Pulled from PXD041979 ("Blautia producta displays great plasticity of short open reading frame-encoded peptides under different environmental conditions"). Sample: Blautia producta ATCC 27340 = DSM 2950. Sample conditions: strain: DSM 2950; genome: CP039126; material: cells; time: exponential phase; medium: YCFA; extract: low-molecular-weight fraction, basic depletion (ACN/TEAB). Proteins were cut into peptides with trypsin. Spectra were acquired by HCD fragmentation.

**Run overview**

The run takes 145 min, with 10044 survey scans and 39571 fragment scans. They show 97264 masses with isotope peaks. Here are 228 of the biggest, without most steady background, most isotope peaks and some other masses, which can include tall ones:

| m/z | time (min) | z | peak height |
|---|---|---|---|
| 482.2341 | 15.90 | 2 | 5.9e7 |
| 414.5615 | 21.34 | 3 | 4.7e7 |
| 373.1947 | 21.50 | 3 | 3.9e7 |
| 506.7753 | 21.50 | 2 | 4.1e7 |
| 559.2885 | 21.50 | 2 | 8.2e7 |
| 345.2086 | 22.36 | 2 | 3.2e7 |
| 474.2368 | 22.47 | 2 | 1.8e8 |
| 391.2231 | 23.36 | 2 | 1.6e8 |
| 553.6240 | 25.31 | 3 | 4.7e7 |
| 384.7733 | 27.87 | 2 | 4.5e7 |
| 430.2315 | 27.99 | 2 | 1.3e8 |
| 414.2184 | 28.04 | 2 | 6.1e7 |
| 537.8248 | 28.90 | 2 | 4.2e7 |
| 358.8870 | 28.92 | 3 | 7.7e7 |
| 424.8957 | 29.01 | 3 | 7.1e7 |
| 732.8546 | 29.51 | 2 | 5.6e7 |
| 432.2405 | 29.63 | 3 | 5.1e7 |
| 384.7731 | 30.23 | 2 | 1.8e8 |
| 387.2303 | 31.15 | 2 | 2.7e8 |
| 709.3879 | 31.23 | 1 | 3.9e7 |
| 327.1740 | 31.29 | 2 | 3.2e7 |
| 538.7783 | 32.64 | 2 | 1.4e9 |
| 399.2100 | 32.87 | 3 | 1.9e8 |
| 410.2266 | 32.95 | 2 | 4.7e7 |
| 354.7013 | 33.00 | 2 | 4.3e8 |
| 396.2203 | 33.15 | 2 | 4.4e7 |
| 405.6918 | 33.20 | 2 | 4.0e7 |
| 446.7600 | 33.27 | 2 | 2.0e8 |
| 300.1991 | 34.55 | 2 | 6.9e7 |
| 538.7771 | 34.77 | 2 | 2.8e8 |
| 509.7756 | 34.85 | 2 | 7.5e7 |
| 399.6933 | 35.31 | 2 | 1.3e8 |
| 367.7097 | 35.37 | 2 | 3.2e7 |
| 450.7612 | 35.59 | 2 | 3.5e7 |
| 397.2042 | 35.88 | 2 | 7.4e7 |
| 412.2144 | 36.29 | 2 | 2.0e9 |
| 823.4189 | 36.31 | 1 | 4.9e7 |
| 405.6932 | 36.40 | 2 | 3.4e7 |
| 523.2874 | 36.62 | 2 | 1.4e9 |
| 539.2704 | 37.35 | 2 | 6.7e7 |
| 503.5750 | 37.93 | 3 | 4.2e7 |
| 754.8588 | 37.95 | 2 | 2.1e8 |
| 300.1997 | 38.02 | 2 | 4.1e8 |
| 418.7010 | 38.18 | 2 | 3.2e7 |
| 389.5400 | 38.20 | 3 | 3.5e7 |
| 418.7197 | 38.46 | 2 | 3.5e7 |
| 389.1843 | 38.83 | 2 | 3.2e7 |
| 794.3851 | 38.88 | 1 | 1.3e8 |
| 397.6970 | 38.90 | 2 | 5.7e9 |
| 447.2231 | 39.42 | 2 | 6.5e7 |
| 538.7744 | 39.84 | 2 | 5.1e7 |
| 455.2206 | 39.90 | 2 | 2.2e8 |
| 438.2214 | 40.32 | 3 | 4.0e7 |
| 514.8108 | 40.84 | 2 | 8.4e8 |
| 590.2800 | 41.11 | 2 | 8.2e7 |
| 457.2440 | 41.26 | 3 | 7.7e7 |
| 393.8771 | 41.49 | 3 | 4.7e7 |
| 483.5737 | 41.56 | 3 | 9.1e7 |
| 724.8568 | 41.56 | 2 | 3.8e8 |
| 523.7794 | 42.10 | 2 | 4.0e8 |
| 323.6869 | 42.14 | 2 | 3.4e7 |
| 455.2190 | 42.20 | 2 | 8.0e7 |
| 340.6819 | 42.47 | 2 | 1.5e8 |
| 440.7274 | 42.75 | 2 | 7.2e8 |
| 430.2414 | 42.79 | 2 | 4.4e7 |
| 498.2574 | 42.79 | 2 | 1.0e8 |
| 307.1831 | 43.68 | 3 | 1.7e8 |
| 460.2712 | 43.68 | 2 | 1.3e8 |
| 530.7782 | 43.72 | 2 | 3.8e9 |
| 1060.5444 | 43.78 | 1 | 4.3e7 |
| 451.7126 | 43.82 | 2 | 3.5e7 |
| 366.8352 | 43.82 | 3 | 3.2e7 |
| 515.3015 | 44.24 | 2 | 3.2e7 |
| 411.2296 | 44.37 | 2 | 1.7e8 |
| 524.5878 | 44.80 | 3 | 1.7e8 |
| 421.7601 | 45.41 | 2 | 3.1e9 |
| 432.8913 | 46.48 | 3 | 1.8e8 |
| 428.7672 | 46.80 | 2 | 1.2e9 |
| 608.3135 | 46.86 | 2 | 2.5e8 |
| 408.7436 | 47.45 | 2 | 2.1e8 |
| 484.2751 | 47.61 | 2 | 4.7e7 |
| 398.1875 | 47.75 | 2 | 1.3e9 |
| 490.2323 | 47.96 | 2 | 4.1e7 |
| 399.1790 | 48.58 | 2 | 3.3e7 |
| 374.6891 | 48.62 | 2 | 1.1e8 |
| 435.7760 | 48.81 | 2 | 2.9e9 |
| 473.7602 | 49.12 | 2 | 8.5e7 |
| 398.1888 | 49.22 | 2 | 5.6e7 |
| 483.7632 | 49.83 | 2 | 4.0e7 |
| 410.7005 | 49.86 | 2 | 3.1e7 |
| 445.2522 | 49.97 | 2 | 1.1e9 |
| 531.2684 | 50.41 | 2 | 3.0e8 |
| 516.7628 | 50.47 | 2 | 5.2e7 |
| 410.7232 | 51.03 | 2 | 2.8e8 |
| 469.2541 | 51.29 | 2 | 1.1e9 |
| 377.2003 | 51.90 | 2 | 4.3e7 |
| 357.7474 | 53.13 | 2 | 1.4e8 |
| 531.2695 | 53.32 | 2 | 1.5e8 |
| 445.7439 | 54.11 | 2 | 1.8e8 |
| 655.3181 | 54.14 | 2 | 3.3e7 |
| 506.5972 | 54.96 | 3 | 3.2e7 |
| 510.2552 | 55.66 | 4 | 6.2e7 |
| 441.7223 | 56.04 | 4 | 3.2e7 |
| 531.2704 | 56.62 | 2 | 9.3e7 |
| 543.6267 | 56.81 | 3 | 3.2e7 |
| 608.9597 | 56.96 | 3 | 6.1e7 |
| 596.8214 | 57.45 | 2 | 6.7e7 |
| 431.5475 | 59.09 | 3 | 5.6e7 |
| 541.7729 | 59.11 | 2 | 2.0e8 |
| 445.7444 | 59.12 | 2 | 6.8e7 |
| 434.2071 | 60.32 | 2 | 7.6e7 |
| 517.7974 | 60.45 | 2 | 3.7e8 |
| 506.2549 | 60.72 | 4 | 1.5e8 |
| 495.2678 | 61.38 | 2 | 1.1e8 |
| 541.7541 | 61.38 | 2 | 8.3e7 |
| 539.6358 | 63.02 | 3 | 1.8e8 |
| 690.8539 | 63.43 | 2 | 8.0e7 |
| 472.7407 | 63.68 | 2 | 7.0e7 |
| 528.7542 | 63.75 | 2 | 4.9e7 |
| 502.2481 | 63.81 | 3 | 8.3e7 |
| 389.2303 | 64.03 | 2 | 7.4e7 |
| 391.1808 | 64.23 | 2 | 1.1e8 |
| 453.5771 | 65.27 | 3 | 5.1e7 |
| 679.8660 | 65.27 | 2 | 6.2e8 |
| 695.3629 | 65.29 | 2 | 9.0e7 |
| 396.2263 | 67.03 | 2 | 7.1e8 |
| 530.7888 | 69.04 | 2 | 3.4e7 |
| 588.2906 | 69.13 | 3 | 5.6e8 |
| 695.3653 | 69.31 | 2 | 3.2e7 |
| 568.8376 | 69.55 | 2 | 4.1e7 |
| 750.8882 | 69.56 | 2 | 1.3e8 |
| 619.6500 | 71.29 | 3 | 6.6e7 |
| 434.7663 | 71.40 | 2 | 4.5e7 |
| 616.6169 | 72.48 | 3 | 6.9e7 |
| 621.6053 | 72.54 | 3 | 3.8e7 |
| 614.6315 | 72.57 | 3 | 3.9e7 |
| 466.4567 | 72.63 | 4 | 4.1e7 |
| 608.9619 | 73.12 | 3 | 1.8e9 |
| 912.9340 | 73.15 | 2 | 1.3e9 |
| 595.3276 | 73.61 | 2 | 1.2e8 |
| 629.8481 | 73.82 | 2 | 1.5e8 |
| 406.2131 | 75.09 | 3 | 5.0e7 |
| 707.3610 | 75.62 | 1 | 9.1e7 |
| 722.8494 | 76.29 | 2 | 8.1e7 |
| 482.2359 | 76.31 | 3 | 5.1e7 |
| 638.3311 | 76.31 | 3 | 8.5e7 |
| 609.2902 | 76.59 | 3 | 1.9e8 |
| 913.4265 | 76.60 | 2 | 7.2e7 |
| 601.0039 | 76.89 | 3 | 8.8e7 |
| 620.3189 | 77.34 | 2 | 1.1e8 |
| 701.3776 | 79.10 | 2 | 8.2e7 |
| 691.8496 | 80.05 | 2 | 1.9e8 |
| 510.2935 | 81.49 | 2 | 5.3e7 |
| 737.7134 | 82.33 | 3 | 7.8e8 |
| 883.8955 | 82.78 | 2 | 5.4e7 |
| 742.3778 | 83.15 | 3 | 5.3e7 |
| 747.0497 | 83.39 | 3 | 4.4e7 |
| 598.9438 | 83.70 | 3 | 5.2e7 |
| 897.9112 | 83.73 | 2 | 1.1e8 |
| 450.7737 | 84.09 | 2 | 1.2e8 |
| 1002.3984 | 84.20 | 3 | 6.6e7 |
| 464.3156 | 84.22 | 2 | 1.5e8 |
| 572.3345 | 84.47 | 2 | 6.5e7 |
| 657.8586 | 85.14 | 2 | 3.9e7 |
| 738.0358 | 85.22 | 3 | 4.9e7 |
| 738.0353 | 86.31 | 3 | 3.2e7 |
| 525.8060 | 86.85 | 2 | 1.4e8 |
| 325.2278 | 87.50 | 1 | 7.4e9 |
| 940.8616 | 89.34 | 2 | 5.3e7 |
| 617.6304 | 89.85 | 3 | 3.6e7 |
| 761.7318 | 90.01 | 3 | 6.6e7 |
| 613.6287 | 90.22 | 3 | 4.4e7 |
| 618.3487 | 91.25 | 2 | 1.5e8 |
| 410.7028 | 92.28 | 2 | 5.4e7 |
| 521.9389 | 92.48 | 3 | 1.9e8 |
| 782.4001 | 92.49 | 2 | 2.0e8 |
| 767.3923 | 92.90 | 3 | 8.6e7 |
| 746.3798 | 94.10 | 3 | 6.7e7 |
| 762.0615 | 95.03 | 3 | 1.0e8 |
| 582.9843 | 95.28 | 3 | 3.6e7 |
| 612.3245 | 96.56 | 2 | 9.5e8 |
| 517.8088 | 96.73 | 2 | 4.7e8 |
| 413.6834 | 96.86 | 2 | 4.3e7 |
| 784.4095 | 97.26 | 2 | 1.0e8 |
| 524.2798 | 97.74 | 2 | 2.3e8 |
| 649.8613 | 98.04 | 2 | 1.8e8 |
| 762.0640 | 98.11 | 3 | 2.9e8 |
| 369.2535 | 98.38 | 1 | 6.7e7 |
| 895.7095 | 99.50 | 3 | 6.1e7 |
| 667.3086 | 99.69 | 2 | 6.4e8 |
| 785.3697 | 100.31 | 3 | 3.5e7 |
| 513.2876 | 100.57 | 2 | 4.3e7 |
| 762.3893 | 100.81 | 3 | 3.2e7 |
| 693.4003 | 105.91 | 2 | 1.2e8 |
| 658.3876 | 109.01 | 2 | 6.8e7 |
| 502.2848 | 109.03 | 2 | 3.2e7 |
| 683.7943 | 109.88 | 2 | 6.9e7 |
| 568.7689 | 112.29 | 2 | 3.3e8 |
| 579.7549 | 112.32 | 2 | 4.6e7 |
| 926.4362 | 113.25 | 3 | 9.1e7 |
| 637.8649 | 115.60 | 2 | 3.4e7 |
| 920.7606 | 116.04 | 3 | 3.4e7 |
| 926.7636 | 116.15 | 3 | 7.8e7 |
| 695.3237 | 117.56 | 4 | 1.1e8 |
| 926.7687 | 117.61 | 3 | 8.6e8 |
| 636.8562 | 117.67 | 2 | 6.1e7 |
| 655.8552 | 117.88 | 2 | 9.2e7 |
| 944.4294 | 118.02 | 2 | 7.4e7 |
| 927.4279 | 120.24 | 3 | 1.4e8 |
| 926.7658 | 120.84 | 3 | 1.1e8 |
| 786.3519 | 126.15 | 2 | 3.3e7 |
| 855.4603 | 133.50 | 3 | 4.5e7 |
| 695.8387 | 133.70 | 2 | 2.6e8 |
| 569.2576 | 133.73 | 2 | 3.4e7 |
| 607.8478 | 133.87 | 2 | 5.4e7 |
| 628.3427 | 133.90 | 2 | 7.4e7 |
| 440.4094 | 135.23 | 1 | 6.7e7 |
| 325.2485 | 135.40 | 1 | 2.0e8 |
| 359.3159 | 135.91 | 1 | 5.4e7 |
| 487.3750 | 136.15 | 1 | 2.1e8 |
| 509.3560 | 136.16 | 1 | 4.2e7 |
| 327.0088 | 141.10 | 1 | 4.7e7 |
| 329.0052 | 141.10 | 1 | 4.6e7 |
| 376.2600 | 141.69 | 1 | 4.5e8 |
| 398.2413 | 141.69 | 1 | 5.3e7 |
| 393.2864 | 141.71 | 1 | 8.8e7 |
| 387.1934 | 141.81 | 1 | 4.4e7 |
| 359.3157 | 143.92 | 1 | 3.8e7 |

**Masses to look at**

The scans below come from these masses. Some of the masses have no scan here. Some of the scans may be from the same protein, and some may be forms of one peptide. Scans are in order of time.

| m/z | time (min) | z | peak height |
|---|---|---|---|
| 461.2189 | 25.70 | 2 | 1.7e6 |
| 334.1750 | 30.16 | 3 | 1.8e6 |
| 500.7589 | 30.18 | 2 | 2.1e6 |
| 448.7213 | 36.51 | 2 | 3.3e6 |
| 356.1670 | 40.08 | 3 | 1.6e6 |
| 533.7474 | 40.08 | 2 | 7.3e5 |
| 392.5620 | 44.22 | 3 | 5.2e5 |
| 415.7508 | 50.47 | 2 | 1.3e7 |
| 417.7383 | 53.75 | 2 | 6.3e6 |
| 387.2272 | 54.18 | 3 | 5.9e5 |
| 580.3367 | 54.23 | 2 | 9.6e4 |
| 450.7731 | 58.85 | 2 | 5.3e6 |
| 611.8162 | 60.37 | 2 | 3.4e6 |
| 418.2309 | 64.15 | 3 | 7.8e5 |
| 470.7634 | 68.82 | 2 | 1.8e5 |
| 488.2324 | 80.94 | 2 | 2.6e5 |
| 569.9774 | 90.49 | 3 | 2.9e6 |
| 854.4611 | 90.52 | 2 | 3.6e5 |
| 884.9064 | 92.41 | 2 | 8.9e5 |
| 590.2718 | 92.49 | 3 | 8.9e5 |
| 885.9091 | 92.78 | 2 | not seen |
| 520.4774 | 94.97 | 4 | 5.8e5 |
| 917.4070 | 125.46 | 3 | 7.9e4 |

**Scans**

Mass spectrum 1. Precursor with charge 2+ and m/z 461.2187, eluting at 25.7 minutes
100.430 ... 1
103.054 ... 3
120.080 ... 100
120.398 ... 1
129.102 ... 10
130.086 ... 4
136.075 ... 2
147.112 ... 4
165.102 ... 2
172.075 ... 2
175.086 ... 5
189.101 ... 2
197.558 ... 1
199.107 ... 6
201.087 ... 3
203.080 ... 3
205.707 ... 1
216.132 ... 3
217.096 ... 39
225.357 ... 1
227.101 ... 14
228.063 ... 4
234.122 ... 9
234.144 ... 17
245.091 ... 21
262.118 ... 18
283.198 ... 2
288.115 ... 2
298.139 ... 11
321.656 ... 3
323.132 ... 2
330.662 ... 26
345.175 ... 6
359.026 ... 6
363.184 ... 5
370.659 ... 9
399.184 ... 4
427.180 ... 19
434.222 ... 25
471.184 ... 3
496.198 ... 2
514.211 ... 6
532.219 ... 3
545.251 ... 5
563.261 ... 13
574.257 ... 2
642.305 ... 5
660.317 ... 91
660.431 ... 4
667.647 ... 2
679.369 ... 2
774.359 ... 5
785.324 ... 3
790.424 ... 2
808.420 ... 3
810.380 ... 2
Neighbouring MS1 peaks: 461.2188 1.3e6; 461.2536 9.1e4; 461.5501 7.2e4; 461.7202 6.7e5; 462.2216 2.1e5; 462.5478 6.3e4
Likeliest peptide: FNPEAESK (99%)
Protein: Pyruvate:ferredoxin oxidoreductase (BLCOC_39330, A0ABZ0UHW5)
Assigned peaks:
* 147.112 = y1
* 234.144 = y2
* 363.184 = y3
* 434.222 = y4
* 563.261 = y5
* 660.317 = y6
* 330.662 = y6^2+
* 774.359 = y7
* 262.118 = b2
* 129.102 = y1-H2O
* 130.086 = y1-NH3
* 216.132 = y2-H2O
* 345.175 = y3-H2O
* 545.251 = y5-H2O
* 642.305 = y6-H2O
* 321.656 = y6-H2O^2+
* 245.091 = b2-NH3
* 471.184 = b4-NH3
* 234.122 = a2
* 199.107 = int. PE-CO
* 201.087 = int. EA
* 227.101 = int. PE
* 298.139 = int. PEA
* 427.180 = int. PEAE
* 514.211 = int. PEAES
* 120.080 = imm. F

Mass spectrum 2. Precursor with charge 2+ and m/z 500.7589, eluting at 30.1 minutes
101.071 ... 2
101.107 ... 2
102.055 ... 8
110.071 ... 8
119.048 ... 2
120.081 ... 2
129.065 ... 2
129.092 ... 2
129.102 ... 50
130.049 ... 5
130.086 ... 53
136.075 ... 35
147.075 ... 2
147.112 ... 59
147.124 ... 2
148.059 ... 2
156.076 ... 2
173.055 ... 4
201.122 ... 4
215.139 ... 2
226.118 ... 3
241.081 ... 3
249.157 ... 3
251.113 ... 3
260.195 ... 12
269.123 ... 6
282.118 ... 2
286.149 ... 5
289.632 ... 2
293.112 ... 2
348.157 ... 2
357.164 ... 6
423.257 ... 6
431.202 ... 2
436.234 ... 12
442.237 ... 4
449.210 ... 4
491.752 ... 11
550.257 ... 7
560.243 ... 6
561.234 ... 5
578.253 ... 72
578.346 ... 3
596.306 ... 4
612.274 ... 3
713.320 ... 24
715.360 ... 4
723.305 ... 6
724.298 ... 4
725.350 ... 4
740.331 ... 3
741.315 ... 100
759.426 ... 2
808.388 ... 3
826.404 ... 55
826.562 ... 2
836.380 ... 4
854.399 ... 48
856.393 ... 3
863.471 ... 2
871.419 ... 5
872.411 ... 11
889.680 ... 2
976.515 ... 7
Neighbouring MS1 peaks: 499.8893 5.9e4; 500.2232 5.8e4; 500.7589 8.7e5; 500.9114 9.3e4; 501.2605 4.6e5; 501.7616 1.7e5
Likeliest peptide: ERYEYLK (99%)
Protein: Pyruvate:ferredoxin oxidoreductase (BLCOC_39330, A0ABZ0UHW5)
Assigned peaks:
* 147.112 = y1
* 260.195 = y2
* 423.257 = y3
* 715.360 = y5
* 436.234 = y6^2+
* 286.149 = b2
* 449.210 = b3
* 578.253 = b4
* 289.632 = b4^2+
* 741.315 = b5
* 854.399 = b6
* 129.102 = y1-H2O
* 130.086 = y1-NH3
* 269.123 = b2-NH3
* 431.202 = b3-H2O
* 560.243 = b4-H2O
* 723.305 = b5-H2O
* 836.380 = b6-H2O
* 102.055 = a1
* 550.257 = a4
* 713.320 = a5
* 826.404 = a6
* 491.752 = parent-H2O^2+
* 293.112 = int. YE
* 612.274 = int. RYEY
* 101.107 = imm. K
* 136.075 = imm. Y

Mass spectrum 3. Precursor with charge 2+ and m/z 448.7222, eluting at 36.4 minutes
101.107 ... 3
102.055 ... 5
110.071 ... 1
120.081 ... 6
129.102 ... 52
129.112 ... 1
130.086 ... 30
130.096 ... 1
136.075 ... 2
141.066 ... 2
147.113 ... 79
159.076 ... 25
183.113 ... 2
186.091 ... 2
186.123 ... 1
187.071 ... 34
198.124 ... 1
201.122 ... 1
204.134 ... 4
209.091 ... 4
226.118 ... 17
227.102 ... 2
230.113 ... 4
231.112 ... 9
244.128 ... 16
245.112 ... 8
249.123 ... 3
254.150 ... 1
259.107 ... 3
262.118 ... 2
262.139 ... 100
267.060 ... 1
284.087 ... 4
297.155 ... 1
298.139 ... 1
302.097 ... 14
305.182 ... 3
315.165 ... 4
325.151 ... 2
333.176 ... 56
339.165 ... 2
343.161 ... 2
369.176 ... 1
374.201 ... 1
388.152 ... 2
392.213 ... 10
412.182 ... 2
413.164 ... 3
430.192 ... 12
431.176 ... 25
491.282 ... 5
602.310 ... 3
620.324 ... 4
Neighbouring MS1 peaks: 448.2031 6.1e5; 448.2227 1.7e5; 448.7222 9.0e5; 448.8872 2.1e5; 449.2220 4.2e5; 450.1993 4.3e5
Likeliest peptide: EFEVSTGK (99%)
Protein: Citrate lyase acyl carrier protein (citD, A0ABX6J562)
Assigned peaks:
* 147.113 = y1
* 204.134 = y2
* 305.182 = y3
* 392.213 = y4
* 491.282 = y5
* 620.324 = y6
* 129.102 = y1-H2O
* 130.086 = y1-NH3
* 186.123 = y2-H2O
* 374.201 = y4-H2O
* 602.310 = y6-H2O
* 259.107 = b2-H2O
* 388.152 = b3-H2O
* 102.055 = a1
* 249.123 = a2
* 101.107 = imm. K
* 120.081 = imm. F

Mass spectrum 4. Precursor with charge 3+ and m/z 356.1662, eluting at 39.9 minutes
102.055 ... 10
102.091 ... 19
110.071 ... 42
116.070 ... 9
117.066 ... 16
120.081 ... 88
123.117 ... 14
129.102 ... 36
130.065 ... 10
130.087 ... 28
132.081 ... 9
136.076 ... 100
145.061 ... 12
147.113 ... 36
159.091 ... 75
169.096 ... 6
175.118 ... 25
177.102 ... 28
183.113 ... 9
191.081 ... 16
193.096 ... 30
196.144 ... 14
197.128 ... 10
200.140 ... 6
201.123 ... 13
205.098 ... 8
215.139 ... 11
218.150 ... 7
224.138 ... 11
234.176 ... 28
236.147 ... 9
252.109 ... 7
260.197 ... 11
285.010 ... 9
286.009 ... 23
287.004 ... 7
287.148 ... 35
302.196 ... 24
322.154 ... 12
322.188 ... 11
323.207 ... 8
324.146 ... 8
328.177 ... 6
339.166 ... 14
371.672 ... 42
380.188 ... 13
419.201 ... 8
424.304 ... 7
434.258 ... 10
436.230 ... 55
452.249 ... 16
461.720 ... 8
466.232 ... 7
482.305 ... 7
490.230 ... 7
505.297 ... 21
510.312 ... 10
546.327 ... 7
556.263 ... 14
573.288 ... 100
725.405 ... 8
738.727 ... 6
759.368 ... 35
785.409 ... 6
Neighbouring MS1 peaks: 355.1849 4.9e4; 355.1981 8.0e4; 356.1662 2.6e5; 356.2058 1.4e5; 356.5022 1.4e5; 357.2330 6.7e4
Likeliest peptide: SGYWHNFR (99%)
Protein: Pyruvate:ferredoxin oxidoreductase (BLCOC_39330, A0ABZ0UHW5)
Assigned peaks:
* 175.118 = y1
* 322.188 = y2
* 436.230 = y3
* 573.288 = y4
* 287.148 = y4^2+
* 759.368 = y5
* 380.188 = y5^2+
* 461.720 = y6^2+
* 490.230 = y7^2+
* 145.061 = b2
* 419.201 = y3-NH3
* 556.263 = y4-NH3
* 371.672 = y5-NH3^2+
* 117.066 = a2
* 252.109 = int. HN
* 324.146 = int. WH
* 110.071 = imm. H
* 120.081 = imm. F
* 136.076 = imm. Y
* 159.091 = imm. W

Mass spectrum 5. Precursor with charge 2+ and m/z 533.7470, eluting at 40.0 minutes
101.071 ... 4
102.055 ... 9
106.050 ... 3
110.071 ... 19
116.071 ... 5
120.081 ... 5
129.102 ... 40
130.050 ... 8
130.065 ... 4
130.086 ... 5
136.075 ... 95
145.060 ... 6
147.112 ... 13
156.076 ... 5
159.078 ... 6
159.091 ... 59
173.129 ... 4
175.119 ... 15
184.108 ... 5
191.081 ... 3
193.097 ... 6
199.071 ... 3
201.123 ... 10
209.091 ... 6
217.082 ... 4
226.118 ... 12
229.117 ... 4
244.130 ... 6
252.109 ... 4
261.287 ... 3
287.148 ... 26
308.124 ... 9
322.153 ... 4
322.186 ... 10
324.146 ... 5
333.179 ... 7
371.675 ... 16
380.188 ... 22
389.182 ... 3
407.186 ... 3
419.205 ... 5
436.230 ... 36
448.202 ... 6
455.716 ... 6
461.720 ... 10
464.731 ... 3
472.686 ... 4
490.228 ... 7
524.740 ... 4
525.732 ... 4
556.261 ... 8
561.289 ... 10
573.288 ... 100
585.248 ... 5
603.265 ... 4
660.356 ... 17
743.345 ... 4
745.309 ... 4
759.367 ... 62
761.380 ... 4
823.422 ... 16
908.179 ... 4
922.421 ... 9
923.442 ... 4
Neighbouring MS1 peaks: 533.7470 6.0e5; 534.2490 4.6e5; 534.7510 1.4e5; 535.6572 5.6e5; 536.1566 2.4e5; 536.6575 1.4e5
Same neutral mass as scan 4, at another charge and at about the same time. The peaks in common include that scan's y2, y3, y4, y4^2+, y5, y5^2+, y6^2+ and y7^2+.
Likeliest peptide: SGYWHNFR (99%)
Protein: Pyruvate:ferredoxin oxidoreductase (BLCOC_39330, A0ABZ0UHW5)
Assigned peaks:
* 175.119 = y1
* 322.186 = y2
* 436.230 = y3
* 573.288 = y4
* 287.148 = y4^2+
* 759.367 = y5
* 380.188 = y5^2+
* 461.720 = y6^2+
* 490.228 = y7^2+
* 145.060 = b2
* 308.124 = b3
* 745.309 = b6
* 419.205 = y3-NH3
* 556.261 = y4-NH3
* 371.675 = y5-NH3^2+
* 524.740 = parent-H2O^2+
* 252.109 = int. HN
* 324.146 = int. WH
* 110.071 = imm. H
* 120.081 = imm. F
* 136.075 = imm. Y
* 159.091 = imm. W

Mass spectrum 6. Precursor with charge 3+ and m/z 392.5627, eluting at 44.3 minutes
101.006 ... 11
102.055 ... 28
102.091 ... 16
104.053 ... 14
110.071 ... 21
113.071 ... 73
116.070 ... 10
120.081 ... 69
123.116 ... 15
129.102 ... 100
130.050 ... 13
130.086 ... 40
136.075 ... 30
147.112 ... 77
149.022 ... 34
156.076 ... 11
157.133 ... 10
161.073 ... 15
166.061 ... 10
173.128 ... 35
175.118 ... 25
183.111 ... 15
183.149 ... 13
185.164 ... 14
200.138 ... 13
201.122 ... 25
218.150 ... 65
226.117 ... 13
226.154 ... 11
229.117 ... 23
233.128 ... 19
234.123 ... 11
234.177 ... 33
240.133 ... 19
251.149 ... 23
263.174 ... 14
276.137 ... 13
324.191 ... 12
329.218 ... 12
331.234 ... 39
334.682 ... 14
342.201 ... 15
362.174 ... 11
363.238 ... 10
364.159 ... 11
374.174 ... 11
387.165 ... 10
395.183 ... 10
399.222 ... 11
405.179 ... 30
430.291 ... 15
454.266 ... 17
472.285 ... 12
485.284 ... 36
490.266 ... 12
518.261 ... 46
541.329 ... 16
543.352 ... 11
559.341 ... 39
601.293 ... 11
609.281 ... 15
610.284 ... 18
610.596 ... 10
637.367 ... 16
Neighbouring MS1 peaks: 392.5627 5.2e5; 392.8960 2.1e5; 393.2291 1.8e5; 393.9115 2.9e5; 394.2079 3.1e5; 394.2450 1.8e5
Likeliest peptide: M[Oxidation]KELVEVIAK (99%)
Protein: RNA-binding protein KhpA (khpA, A0ABX6J4F2)
Assigned peaks:
* 147.112 = y1
* 218.150 = y2
* 331.234 = y3
* 559.341 = y5
* 276.137 = b2
* 405.179 = b3
* 518.261 = b4
* 129.102 = y1-H2O
* 130.086 = y1-NH3
* 200.138 = y2-H2O
* 201.122 = y2-NH3
* 541.329 = y5-H2O
* 387.165 = b3-H2O
* 454.266 = b4-CH4SO
* 490.266 = a4
* 324.191 = int. ELV-H2O
* 342.201 = int. ELV
* 102.055 = imm. E
* 104.053 = imm. M

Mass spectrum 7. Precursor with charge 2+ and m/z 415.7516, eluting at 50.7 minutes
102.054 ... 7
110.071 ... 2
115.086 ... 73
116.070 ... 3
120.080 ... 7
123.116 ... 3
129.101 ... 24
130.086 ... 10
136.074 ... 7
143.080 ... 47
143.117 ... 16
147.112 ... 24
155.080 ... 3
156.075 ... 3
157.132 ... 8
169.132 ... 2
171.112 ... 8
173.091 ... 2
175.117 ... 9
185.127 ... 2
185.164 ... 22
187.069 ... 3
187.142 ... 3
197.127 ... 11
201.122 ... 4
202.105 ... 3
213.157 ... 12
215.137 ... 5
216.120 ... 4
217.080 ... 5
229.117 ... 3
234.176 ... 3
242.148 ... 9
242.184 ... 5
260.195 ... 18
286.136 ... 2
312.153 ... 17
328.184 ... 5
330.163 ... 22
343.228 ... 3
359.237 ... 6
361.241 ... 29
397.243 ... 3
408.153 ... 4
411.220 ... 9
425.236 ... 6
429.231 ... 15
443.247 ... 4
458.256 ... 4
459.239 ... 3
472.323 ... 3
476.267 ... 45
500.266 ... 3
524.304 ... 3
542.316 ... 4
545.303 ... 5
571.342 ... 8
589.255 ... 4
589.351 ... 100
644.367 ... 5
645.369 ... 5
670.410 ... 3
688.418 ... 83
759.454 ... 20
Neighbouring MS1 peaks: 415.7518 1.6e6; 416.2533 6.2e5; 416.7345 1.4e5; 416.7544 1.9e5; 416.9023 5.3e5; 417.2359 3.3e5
Likeliest peptide: AAVLDTLK (99%)
Protein: Citrate lyase acyl carrier protein (citD, A0ABX6J562)
Assigned peaks:
* 147.112 = y1
* 260.195 = y2
* 361.241 = y3
* 476.267 = y4
* 589.351 = y5
* 688.418 = y6
* 759.454 = y7
* 143.080 = b2
* 242.148 = b3
* 129.101 = y1-H2O
* 130.086 = y1-NH3
* 242.184 = y2-H2O
* 343.228 = y3-H2O
* 458.256 = y4-H2O
* 459.239 = y4-NH3
* 571.342 = y5-H2O
* 670.410 = y6-H2O
* 115.086 = a2
* 143.117 = int. AV-CO
* 171.112 = int. AV
* 185.164 = int. VL-CO
* 187.142 = int. TL-CO
* 197.127 = int. TL-H2O
* 201.122 = int. LD-CO
* 213.157 = int. VL
* 215.137 = int. TL
* 217.080 = int. DT
* 229.117 = int. LD
* 312.153 = int. LDT-H2O
* 328.184 = int. VLD
* 330.163 = int. LDT
* 429.231 = int. VLDT
* 443.247 = int. LDTL

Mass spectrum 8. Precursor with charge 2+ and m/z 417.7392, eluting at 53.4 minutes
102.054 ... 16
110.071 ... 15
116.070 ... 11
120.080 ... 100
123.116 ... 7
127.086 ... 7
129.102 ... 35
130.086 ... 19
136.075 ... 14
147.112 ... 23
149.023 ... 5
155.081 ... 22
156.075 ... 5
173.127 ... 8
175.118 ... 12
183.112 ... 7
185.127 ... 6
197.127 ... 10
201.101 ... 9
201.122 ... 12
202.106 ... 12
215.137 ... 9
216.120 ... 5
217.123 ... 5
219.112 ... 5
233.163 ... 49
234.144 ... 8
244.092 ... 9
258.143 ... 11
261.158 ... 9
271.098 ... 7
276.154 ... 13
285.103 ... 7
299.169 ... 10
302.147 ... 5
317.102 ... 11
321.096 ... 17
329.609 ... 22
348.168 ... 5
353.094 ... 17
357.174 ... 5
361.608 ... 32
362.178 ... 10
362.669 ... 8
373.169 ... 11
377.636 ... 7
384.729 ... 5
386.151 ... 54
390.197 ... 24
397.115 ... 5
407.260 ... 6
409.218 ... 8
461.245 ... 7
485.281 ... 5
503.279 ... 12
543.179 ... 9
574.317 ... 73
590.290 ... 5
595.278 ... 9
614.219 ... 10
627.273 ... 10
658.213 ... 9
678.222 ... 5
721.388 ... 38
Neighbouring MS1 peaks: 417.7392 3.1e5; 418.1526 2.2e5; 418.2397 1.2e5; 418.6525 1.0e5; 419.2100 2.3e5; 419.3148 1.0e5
Likeliest peptide: LFALNEK (99%)
Protein: Pyruvate:ferredoxin oxidoreductase (BLCOC_39330, A0ABZ0UHW5)
Assigned peaks:
* 147.112 = y1
* 276.154 = y2
* 390.197 = y3
* 503.279 = y4
* 574.317 = y5
* 721.388 = y6
* 261.158 = b2
* 129.102 = y1-H2O
* 130.086 = y1-NH3
* 258.143 = y2-H2O
* 373.169 = y3-NH3
* 233.163 = a2
* 185.127 = int. AL
* 219.112 = int. FA
* 244.092 = int. NE
* 299.169 = int. ALN
* 357.174 = int. LNE
* 102.054 = imm. E
* 120.080 = imm. F

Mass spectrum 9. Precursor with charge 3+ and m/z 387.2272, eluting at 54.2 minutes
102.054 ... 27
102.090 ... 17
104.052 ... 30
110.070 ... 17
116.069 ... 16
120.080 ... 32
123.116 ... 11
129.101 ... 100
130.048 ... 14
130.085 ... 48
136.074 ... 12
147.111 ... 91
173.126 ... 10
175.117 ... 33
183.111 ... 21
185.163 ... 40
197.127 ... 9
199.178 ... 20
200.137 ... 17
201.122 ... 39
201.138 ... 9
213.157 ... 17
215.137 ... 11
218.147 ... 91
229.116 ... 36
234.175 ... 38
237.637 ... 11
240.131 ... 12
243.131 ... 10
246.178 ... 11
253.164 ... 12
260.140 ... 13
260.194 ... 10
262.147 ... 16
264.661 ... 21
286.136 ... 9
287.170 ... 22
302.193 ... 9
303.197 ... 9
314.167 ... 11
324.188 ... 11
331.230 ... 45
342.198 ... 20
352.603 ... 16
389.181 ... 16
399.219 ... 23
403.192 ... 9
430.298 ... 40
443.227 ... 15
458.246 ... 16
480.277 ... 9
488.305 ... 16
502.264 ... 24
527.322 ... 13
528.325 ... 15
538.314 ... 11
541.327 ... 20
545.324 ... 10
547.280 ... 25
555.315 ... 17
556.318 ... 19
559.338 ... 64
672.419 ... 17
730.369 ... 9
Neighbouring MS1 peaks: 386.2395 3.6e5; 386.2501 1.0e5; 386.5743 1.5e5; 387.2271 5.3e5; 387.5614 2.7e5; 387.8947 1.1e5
Relative to scan 6, the neutral mass is about 16.01 Da lighter. The peaks in common include that scan's y1, y2, y3 and y5. Shifted by that mass: that scan's b3 to 389.181, b4 to 502.264.
Likeliest peptide: MKELVEVIAK (90%)
Protein: RNA-binding protein KhpA (khpA, A0ABX6J4F2)
Assigned peaks:
* 147.111 = y1
* 218.147 = y2
* 331.230 = y3
* 430.298 = y4
* 559.338 = y5
* 260.140 = b2
* 389.181 = b3
* 502.264 = b4
* 730.369 = b6
* 129.101 = y1-H2O
* 130.085 = y1-NH3
* 200.137 = y2-H2O
* 201.122 = y2-NH3
* 541.327 = y5-H2O
* 324.188 = int. ELV-H2O
* 342.198 = int. ELV
* 102.054 = imm. E
* 104.052 = imm. M

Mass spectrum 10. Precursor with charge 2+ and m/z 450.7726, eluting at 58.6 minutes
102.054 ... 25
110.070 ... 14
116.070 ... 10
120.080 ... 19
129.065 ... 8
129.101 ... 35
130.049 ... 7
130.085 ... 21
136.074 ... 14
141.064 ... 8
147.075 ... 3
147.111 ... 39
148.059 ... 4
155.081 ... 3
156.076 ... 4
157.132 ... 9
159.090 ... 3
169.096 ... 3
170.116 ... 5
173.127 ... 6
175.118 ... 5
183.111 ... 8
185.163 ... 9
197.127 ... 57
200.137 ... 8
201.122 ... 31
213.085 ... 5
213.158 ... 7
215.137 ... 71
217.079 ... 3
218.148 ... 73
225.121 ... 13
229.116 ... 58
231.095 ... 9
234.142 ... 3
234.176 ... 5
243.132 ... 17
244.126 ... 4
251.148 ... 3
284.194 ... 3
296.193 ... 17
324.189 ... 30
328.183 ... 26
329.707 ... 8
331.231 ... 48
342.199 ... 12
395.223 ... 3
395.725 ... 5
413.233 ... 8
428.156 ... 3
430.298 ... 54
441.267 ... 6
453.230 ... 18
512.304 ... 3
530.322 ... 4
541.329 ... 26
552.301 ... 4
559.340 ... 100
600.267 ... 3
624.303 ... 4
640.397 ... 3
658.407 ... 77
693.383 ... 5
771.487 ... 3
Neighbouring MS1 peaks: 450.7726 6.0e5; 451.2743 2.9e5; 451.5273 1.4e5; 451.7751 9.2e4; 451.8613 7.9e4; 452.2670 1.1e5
Against scan 9, this peptide measures about 259.13 Da lighter. Recurring here: scan 9's y1, y2, y3, y4 and y5. Moved by the same mass: scan 9's b4 to 243.132 (b2 here).
Likeliest peptide: ELVEVIAK (99%)
Protein: RNA-binding protein KhpA (khpA, A0ABX6J4F2)
Assigned peaks:
* 147.111 = y1
* 218.148 = y2
* 331.231 = y3
* 430.298 = y4
* 559.340 = y5
* 658.407 = y6
* 329.707 = y6^2+
* 771.487 = y7
* 243.132 = b2
* 342.199 = b3
* 129.101 = y1-H2O
* 130.085 = y1-NH3
* 200.137 = y2-H2O
* 201.122 = y2-NH3
* 541.329 = y5-H2O
* 640.397 = y6-H2O
* 225.121 = b2-H2O
* 324.189 = b3-H2O
* 453.230 = b4-H2O
* 552.301 = b5-H2O
* 102.054 = a1
* 215.137 = a2
* 185.163 = int. LV-CO
* 213.158 = int. LV
* 229.116 = int. VE
* 284.194 = int. VIA
* 328.183 = int. VEV
* 413.233 = int. EVIA
* 441.267 = int. LVEV

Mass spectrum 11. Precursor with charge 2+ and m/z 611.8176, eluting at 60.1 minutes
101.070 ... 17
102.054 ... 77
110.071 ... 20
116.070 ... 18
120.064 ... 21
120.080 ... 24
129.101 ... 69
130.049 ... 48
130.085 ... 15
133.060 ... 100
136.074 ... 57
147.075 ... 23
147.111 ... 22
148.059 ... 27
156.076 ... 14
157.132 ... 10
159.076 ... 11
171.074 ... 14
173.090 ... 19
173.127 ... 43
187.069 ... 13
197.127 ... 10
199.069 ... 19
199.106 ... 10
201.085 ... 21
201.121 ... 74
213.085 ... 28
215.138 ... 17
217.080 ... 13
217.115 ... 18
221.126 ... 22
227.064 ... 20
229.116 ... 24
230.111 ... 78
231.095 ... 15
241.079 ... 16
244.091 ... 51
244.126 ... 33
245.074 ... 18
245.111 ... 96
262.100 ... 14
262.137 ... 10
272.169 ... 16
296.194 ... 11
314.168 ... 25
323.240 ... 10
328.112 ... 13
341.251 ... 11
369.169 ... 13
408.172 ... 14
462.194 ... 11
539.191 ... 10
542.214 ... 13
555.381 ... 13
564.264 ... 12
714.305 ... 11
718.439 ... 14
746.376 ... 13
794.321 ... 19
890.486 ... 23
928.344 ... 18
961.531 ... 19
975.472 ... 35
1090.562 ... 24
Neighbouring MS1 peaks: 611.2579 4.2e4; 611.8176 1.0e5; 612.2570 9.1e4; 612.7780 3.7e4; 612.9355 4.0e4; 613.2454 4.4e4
Likeliest peptide: KLVTLYGDAEN (99%)
Protein: Pyruvate:ferredoxin oxidoreductase (BLCOC_39330, A0ABZ0UHW5)
Assigned peaks:
* 133.060 = y1
* 262.100 = y2
* 341.251 = b3
* 555.381 = b5
* 718.439 = b6
* 890.486 = b8
* 961.531 = b9
* 1090.562 = b10
* 244.091 = y2-H2O
* 245.074 = y2-NH3
* 323.240 = b3-H2O
* 102.054 = imm. E
* 136.074 = imm. Y

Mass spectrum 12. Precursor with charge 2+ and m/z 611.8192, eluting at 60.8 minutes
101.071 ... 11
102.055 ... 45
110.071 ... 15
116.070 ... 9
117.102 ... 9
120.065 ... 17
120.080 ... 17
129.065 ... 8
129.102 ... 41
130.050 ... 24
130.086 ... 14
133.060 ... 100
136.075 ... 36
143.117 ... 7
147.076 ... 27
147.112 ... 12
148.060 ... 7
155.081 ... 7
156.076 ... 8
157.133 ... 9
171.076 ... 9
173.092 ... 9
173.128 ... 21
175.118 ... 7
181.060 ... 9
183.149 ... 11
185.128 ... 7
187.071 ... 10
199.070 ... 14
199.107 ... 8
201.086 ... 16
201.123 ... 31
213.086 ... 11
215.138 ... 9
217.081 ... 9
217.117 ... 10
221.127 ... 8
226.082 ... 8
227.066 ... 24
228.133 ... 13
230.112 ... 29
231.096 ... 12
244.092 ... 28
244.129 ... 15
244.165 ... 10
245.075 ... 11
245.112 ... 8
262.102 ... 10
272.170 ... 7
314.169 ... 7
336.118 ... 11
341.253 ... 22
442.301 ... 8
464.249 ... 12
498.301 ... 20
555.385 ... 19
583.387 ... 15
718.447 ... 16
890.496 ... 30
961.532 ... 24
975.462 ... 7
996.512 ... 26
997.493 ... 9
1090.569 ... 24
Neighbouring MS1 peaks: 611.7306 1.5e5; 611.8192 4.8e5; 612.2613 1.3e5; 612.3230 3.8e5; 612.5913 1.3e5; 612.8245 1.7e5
The same precursor as scan 11. Recurring here: that scan's b3, b5, b6, b8, b9, b10, y1 and y2.
Likeliest peptide: KLVTLYGDAEN (99%)
Protein: Pyruvate:ferredoxin oxidoreductase (BLCOC_39330, A0ABZ0UHW5)
Assigned peaks:
* 133.060 = y1
* 262.102 = y2
* 341.253 = b3
* 442.301 = b4
* 555.385 = b5
* 718.447 = b6
* 890.496 = b8
* 961.532 = b9
* 1090.569 = b10
* 244.092 = y2-H2O
* 245.075 = y2-NH3
* 336.118 = int. YGD
* 102.055 = imm. E
* 136.075 = imm. Y

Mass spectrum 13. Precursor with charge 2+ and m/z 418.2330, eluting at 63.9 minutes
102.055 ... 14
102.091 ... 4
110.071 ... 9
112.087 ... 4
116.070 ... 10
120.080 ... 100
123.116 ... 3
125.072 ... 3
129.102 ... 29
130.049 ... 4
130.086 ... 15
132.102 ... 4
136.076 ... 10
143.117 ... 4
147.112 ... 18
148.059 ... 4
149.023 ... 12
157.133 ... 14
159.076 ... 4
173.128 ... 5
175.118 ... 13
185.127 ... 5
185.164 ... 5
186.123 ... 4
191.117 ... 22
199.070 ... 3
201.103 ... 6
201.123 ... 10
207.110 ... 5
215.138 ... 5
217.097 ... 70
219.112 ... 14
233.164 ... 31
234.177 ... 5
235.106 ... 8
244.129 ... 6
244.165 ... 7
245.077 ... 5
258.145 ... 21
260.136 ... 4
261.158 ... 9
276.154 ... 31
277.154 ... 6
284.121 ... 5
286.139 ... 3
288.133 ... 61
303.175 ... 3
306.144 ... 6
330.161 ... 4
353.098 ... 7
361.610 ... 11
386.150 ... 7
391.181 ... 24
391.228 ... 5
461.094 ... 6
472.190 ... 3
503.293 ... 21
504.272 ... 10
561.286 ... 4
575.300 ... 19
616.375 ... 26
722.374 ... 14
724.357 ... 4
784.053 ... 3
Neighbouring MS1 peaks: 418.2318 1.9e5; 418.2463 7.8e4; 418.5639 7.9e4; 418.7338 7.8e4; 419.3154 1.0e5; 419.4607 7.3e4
Compared with scan 8, this peptide measures about 0.99 Da heavier. Shared peaks include that scan's b2, y1 and y2. Moved by the same mass: that scan's y3 to 391.181, y5 to 575.300, y6 to 722.374.
Likeliest peptide: LFALN[Deamidated]EK (99%)
Protein: Pyruvate:ferredoxin oxidoreductase (BLCOC_39330, A0ABZ0UHW5)
Assigned peaks:
* 147.112 = y1
* 276.154 = y2
* 391.181 = y3
* 575.300 = y5
* 722.374 = y6
* 261.158 = b2
* 129.102 = y1-H2O
* 130.086 = y1-NH3
* 258.145 = y2-H2O
* 233.164 = a2
* 102.055 = imm. E
* 120.080 = imm. F

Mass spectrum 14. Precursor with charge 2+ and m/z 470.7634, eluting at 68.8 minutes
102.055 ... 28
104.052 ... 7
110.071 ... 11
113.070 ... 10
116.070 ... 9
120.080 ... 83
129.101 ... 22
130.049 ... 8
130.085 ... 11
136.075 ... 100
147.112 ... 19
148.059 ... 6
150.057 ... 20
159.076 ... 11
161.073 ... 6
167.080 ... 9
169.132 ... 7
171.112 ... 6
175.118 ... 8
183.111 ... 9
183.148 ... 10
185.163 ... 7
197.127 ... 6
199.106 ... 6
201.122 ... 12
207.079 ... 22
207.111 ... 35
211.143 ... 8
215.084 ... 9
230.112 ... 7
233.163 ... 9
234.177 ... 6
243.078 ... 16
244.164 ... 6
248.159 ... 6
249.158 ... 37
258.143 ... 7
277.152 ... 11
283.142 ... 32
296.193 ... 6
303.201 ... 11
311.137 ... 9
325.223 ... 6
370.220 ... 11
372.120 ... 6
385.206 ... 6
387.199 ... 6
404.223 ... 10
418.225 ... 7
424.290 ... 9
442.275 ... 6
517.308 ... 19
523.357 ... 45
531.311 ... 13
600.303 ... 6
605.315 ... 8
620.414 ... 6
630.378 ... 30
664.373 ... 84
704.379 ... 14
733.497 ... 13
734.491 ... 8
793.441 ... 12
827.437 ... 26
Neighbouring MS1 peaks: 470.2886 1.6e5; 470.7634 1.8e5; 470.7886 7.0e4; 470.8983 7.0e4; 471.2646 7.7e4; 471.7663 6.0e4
Likeliest peptide: FYVIDGVK (90%)
Protein: Pyruvate:ferredoxin oxidoreductase (BLCOC_39330, A0ABZ0UHW5)
Assigned peaks:
* 147.112 = y1
* 303.201 = y3
* 418.225 = y4
* 531.311 = y5
* 630.378 = y6
* 793.441 = y7
* 311.137 = b2
* 129.101 = y1-H2O
* 130.085 = y1-NH3
* 283.142 = a2
* 385.206 = int. VIDG
* 120.080 = imm. F
* 136.075 = imm. Y

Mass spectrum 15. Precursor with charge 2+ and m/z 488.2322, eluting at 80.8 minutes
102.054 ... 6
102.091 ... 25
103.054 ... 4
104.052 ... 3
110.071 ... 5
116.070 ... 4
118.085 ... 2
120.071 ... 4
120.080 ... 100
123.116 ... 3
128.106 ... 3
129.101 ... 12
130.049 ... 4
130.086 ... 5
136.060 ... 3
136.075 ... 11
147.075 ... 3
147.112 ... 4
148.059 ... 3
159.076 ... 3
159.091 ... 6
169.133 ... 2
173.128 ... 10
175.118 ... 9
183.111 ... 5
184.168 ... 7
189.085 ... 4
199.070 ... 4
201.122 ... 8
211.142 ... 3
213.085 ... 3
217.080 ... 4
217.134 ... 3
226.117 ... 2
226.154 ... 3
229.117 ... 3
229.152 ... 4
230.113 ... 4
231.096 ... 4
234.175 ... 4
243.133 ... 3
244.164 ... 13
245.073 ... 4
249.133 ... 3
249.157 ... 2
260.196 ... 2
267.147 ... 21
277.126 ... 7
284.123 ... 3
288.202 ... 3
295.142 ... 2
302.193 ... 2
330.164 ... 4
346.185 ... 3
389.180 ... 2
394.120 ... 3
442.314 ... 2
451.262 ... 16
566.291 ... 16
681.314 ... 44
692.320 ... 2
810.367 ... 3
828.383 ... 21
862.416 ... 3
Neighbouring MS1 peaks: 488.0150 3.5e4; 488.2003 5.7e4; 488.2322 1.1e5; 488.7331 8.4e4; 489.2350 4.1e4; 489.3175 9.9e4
Likeliest peptide: FFDDYIR (99%)
Protein: GntR family transcriptional regulator (GXM18_14140, A0ABX6J8V1)
Assigned peaks:
* 175.118 = y1
* 288.202 = y2
* 451.262 = y3
* 566.291 = y4
* 681.314 = y5
* 828.383 = y6
* 295.142 = b2
* 810.367 = y6-H2O
* 267.147 = a2
* 394.120 = int. DDY
* 120.080 = imm. F
* 136.075 = imm. Y

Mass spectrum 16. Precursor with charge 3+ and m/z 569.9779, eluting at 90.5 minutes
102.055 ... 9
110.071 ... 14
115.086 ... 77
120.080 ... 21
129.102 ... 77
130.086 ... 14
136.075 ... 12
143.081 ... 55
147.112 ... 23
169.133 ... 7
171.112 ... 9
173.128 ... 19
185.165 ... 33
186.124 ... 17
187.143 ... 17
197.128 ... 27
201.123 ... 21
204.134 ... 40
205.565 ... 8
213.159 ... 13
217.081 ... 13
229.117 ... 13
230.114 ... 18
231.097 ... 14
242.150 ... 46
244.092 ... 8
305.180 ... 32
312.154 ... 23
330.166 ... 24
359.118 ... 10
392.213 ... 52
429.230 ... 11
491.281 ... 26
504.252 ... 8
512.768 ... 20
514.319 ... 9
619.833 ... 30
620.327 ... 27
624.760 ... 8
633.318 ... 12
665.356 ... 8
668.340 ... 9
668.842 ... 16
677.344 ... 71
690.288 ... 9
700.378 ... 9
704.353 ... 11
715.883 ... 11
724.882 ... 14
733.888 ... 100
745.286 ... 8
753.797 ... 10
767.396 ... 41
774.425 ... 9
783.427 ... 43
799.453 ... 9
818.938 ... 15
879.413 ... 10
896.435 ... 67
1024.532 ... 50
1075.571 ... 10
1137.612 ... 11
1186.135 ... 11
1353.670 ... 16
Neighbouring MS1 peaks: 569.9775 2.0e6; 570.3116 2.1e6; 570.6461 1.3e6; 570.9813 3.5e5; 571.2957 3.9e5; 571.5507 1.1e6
Against scan 3, this peptide measures about 811.48 Da heavier. Shared peaks include that scan's y1, y2, y3, y4, y5 and y6.
Likeliest peptide: AAVLDTLKEFEVSTGK (99%)
Protein: Citrate lyase acyl carrier protein (citD, A0ABX6J562)
Assigned peaks:
* 147.112 = y1
* 204.134 = y2
* 305.180 = y3
* 392.213 = y4
* 491.281 = y5
* 620.327 = y6
* 767.396 = y7
* 896.435 = y8
* 1024.532 = y9
* 512.768 = y9^2+
* 1137.612 = y10
* 619.833 = y11^2+
* 1353.670 = y12
* 677.344 = y12^2+
* 733.888 = y13^2+
* 783.427 = y14^2+
* 818.938 = y15^2+
* 143.081 = b2
* 242.150 = b3
* 129.102 = y1-H2O
* 130.086 = y1-NH3
* 186.124 = y2-H2O
* 879.413 = y8-NH3
* 504.252 = y9-NH3^2+
* 668.340 = y12-H2O^2+
* 668.842 = y12-NH3^2+
* 724.882 = y13-H2O^2+
* 774.425 = y14-H2O^2+
* 115.086 = a2
* 171.112 = int. AV
* 185.165 = int. VL-CO
* 201.123 = int. LD-CO
* 213.159 = int. VL
* 217.081 = int. DT
* 229.117 = int. LD
* 312.154 = int. LDT-H2O
* 330.166 = int. LDT
* 429.230 = int. VLDT
* 102.055 = imm. E
* 120.080 = imm. F

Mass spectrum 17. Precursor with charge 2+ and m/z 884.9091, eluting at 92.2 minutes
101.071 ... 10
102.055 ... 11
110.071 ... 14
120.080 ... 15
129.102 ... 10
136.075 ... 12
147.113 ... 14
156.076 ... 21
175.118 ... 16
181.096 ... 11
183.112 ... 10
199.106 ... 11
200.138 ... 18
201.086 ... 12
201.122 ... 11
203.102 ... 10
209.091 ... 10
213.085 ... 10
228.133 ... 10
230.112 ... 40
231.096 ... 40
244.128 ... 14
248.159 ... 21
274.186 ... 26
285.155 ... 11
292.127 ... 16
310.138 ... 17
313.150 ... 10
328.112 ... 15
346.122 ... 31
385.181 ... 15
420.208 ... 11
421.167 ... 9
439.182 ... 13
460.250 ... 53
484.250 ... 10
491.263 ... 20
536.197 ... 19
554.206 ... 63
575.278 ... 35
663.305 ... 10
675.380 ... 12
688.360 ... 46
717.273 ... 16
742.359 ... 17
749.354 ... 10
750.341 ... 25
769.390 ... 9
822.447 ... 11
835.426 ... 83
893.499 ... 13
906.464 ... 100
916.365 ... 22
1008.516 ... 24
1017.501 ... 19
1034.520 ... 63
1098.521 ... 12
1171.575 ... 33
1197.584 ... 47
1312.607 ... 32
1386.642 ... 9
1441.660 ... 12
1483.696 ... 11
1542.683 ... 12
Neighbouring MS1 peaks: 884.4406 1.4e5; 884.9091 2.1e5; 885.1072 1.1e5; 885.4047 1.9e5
Likeliest peptide: EPTEDYQAFLDGEVR (99%)
Protein: Pyruvate:ferredoxin oxidoreductase (BLCOC_39330, A0ABZ0UHW5)
Assigned peaks:
* 175.118 = y1
* 274.186 = y2
* 460.250 = y4
* 575.278 = y5
* 688.360 = y6
* 835.426 = y7
* 906.464 = y8
* 1034.520 = y9
* 1197.584 = y10
* 1312.607 = y11
* 1441.660 = y12
* 1017.501 = y9-NH3
* 209.091 = b2-H2O
* 310.138 = b3-H2O
* 439.182 = b4-H2O
* 554.206 = b5-H2O
* 717.273 = b6-H2O
* 916.365 = b8-H2O
* 102.055 = a1
* 199.106 = a2
* 203.102 = int. TE-CO
* 213.085 = int. TE-H2O
* 231.096 = int. TE
* 292.127 = int. YQ
* 328.112 = int. TED-H2O
* 346.122 = int. TED
* 536.197 = int. EDYQ
* 101.071 = imm. Q
* 120.080 = imm. F
* 136.075 = imm. Y
Further peaks fit a co-eluting peptide: LGNPSQYDAFAINMVK/2 at m/z 884.44, with y1 147.113, b3 285.155, y4 491.263, y6 675.380, y7 822.447, y9 1008.516, y10 1171.575

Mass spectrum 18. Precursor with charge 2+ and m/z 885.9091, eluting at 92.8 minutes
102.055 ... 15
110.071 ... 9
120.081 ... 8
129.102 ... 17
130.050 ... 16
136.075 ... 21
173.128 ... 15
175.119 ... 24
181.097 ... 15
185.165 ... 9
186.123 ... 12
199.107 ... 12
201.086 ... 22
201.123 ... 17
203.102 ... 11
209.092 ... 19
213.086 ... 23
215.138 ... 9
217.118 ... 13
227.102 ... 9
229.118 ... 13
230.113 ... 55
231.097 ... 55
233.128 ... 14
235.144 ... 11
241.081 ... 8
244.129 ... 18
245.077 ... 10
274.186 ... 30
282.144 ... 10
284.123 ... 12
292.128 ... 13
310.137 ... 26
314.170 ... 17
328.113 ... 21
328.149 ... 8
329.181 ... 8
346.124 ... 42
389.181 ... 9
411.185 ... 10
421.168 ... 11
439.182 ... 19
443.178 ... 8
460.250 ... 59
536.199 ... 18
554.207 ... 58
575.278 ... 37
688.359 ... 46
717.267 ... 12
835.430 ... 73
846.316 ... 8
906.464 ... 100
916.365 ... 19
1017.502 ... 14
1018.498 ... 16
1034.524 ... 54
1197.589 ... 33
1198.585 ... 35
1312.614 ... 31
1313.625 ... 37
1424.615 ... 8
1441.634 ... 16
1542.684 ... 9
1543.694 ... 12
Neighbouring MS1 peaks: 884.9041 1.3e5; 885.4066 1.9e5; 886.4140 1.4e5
Likeliest peptide: EPTEDYQAFLDGEVR as its M+2 isotope (99%)
Protein: Pyruvate:ferredoxin oxidoreductase (BLCOC_39330, A0ABZ0UHW5)
Assigned peaks:
* 175.119 = y1
* 274.186 = y2
* 460.250 = y4
* 575.278 = y5
* 688.359 = y6
* 835.430 = y7
* 906.464 = y8
* 1034.524 = y9
* 1197.589 = y10
* 1312.614 = y11
* 227.102 = b2
* 328.149 = b3
* 1017.502 = y9-NH3
* 1424.615 = y12-NH3
* 209.092 = b2-H2O
* 310.137 = b3-H2O
* 439.182 = b4-H2O
* 554.207 = b5-H2O
* 717.267 = b6-H2O
* 846.316 = b7-NH3
* 916.365 = b8-H2O
* 102.055 = a1
* 199.107 = a2
* 201.123 = int. LD-CO
* 203.102 = int. TE-CO
* 213.086 = int. TE-H2O
* 229.118 = int. LD
* 231.097 = int. TE
* 245.077 = int. ED
* 292.128 = int. YQ
* 328.113 = int. TED-H2O
* 346.124 = int. TED
* 443.178 = int. PTED
* 536.199 = int. EDYQ
* 120.081 = imm. F
* 136.075 = imm. Y
* 1018.498 = y9-NH3 isotope
* 1198.585 = y10 isotope
* 1313.625 = y11 isotope

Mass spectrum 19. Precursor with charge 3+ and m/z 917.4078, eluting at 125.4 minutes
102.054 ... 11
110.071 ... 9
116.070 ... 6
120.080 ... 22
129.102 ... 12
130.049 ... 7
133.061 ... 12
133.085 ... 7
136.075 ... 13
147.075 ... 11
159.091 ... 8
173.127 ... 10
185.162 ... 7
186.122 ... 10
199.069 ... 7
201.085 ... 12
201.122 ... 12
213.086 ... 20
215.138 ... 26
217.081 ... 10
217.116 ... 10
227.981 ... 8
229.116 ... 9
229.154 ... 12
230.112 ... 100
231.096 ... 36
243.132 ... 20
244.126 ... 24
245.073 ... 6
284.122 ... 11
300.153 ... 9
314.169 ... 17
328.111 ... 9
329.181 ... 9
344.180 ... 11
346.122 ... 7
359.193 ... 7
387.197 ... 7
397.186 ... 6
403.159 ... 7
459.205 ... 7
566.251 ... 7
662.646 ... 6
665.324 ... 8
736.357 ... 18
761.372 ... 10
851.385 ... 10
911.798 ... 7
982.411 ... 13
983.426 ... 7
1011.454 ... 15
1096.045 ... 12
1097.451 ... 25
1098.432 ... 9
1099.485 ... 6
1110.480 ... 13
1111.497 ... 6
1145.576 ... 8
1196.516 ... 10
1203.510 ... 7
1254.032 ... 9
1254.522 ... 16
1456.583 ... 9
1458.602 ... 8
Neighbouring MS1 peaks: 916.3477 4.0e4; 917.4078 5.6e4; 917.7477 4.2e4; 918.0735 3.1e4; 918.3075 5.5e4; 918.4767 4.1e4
Likeliest peptide: IETWDYEDLKEMVDMDAVDEFR as its M+1 isotope (99%)
Protein: Pyruvate:ferredoxin oxidoreductase (BLCOC_39330, A0ABZ0UHW5)
Assigned peaks:
* 566.251 = y4
* 665.324 = y5
* 736.357 = y6
* 851.385 = y7
* 1097.451 = y9
* 1196.516 = y10
* 1110.480 = y18^2+
* 1203.510 = y19^2+
* 1254.032 = y20^2+
* 243.132 = b2
* 344.180 = b3
* 215.138 = a2
* 403.159 = int. TWD
* 102.054 = imm. E
* 120.080 = imm. F
* 136.075 = imm. Y
* 159.091 = imm. W

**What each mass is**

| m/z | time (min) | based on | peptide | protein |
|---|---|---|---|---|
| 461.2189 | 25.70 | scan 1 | FNPEAESK | Pyruvate:ferredoxin oxidoreductase (A0ABZ0UHW5) |
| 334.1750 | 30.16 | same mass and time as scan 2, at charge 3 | ERYEYLK | Pyruvate:ferredoxin oxidoreductase (A0ABZ0UHW5) |
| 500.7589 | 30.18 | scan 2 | ERYEYLK | Pyruvate:ferredoxin oxidoreductase (A0ABZ0UHW5) |
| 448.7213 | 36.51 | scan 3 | EFEVSTGK | citD |
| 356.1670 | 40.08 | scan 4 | SGYWHNFR | Pyruvate:ferredoxin oxidoreductase (A0ABZ0UHW5) |
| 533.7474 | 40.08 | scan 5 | SGYWHNFR | Pyruvate:ferredoxin oxidoreductase (A0ABZ0UHW5) |
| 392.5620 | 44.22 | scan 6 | M[Oxidation]KELVEVIAK | khpA |
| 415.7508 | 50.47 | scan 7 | AAVLDTLK | citD |
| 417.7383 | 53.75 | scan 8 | LFALNEK | Pyruvate:ferredoxin oxidoreductase (A0ABZ0UHW5) |
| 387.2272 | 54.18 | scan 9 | MKELVEVIAK | khpA |
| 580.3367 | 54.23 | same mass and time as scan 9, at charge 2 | MKELVEVIAK | khpA |
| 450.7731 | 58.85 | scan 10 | ELVEVIAK | khpA |
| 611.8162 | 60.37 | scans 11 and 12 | KLVTLYGDAEN | Pyruvate:ferredoxin oxidoreductase (A0ABZ0UHW5) |
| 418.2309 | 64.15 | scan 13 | LFALN[Deamidated]EK | Pyruvate:ferredoxin oxidoreductase (A0ABZ0UHW5) |
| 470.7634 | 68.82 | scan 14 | FYVIDGVK | Pyruvate:ferredoxin oxidoreductase (A0ABZ0UHW5) |
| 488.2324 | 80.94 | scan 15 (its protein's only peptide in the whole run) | FFDDYIR | GntR family transcriptional regulator (A0ABX6J8V1) (rests on one peptide) |
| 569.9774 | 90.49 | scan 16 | AAVLDTLKEFEVSTGK | citD |
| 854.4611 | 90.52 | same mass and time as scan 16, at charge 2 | AAVLDTLKEFEVSTGK | citD |
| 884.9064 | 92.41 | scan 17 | EPTEDYQAFLDGEVR | Pyruvate:ferredoxin oxidoreductase (A0ABZ0UHW5) |
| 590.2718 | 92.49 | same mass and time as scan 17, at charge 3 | EPTEDYQAFLDGEVR | Pyruvate:ferredoxin oxidoreductase (A0ABZ0UHW5) |
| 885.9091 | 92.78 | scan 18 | EPTEDYQAFLDGEVR as its M+2 isotope | Pyruvate:ferredoxin oxidoreductase (A0ABZ0UHW5) |
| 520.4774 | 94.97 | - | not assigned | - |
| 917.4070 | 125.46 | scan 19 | IETWDYEDLKEMVDMDAVDEFR as its M+1 isotope | Pyruvate:ferredoxin oxidoreductase (A0ABZ0UHW5) |

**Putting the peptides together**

- Scans 1, 2, 4, 5, 8, 11, 12, 13, 14, 17, 18 and 19: 8 peptides of Pyruvate:ferredoxin oxidoreductase (BLCOC_39330, A0ABZ0UHW5). These scans cover residues 183-204, 536-543, 1098-1113, 1120-1134, 1149-1155 and 1159-1176 of its 1176 residues.
- Scans 3, 7 and 16: 3 peptides of Citrate lyase acyl carrier protein (citD, A0ABX6J562). These scans cover residues 46-61 of its 90 residues.
- Scans 6, 9 and 10: 2 peptides of RNA-binding protein KhpA (khpA, A0ABX6J4F2). These scans cover residues 1-10 of its 76 residues.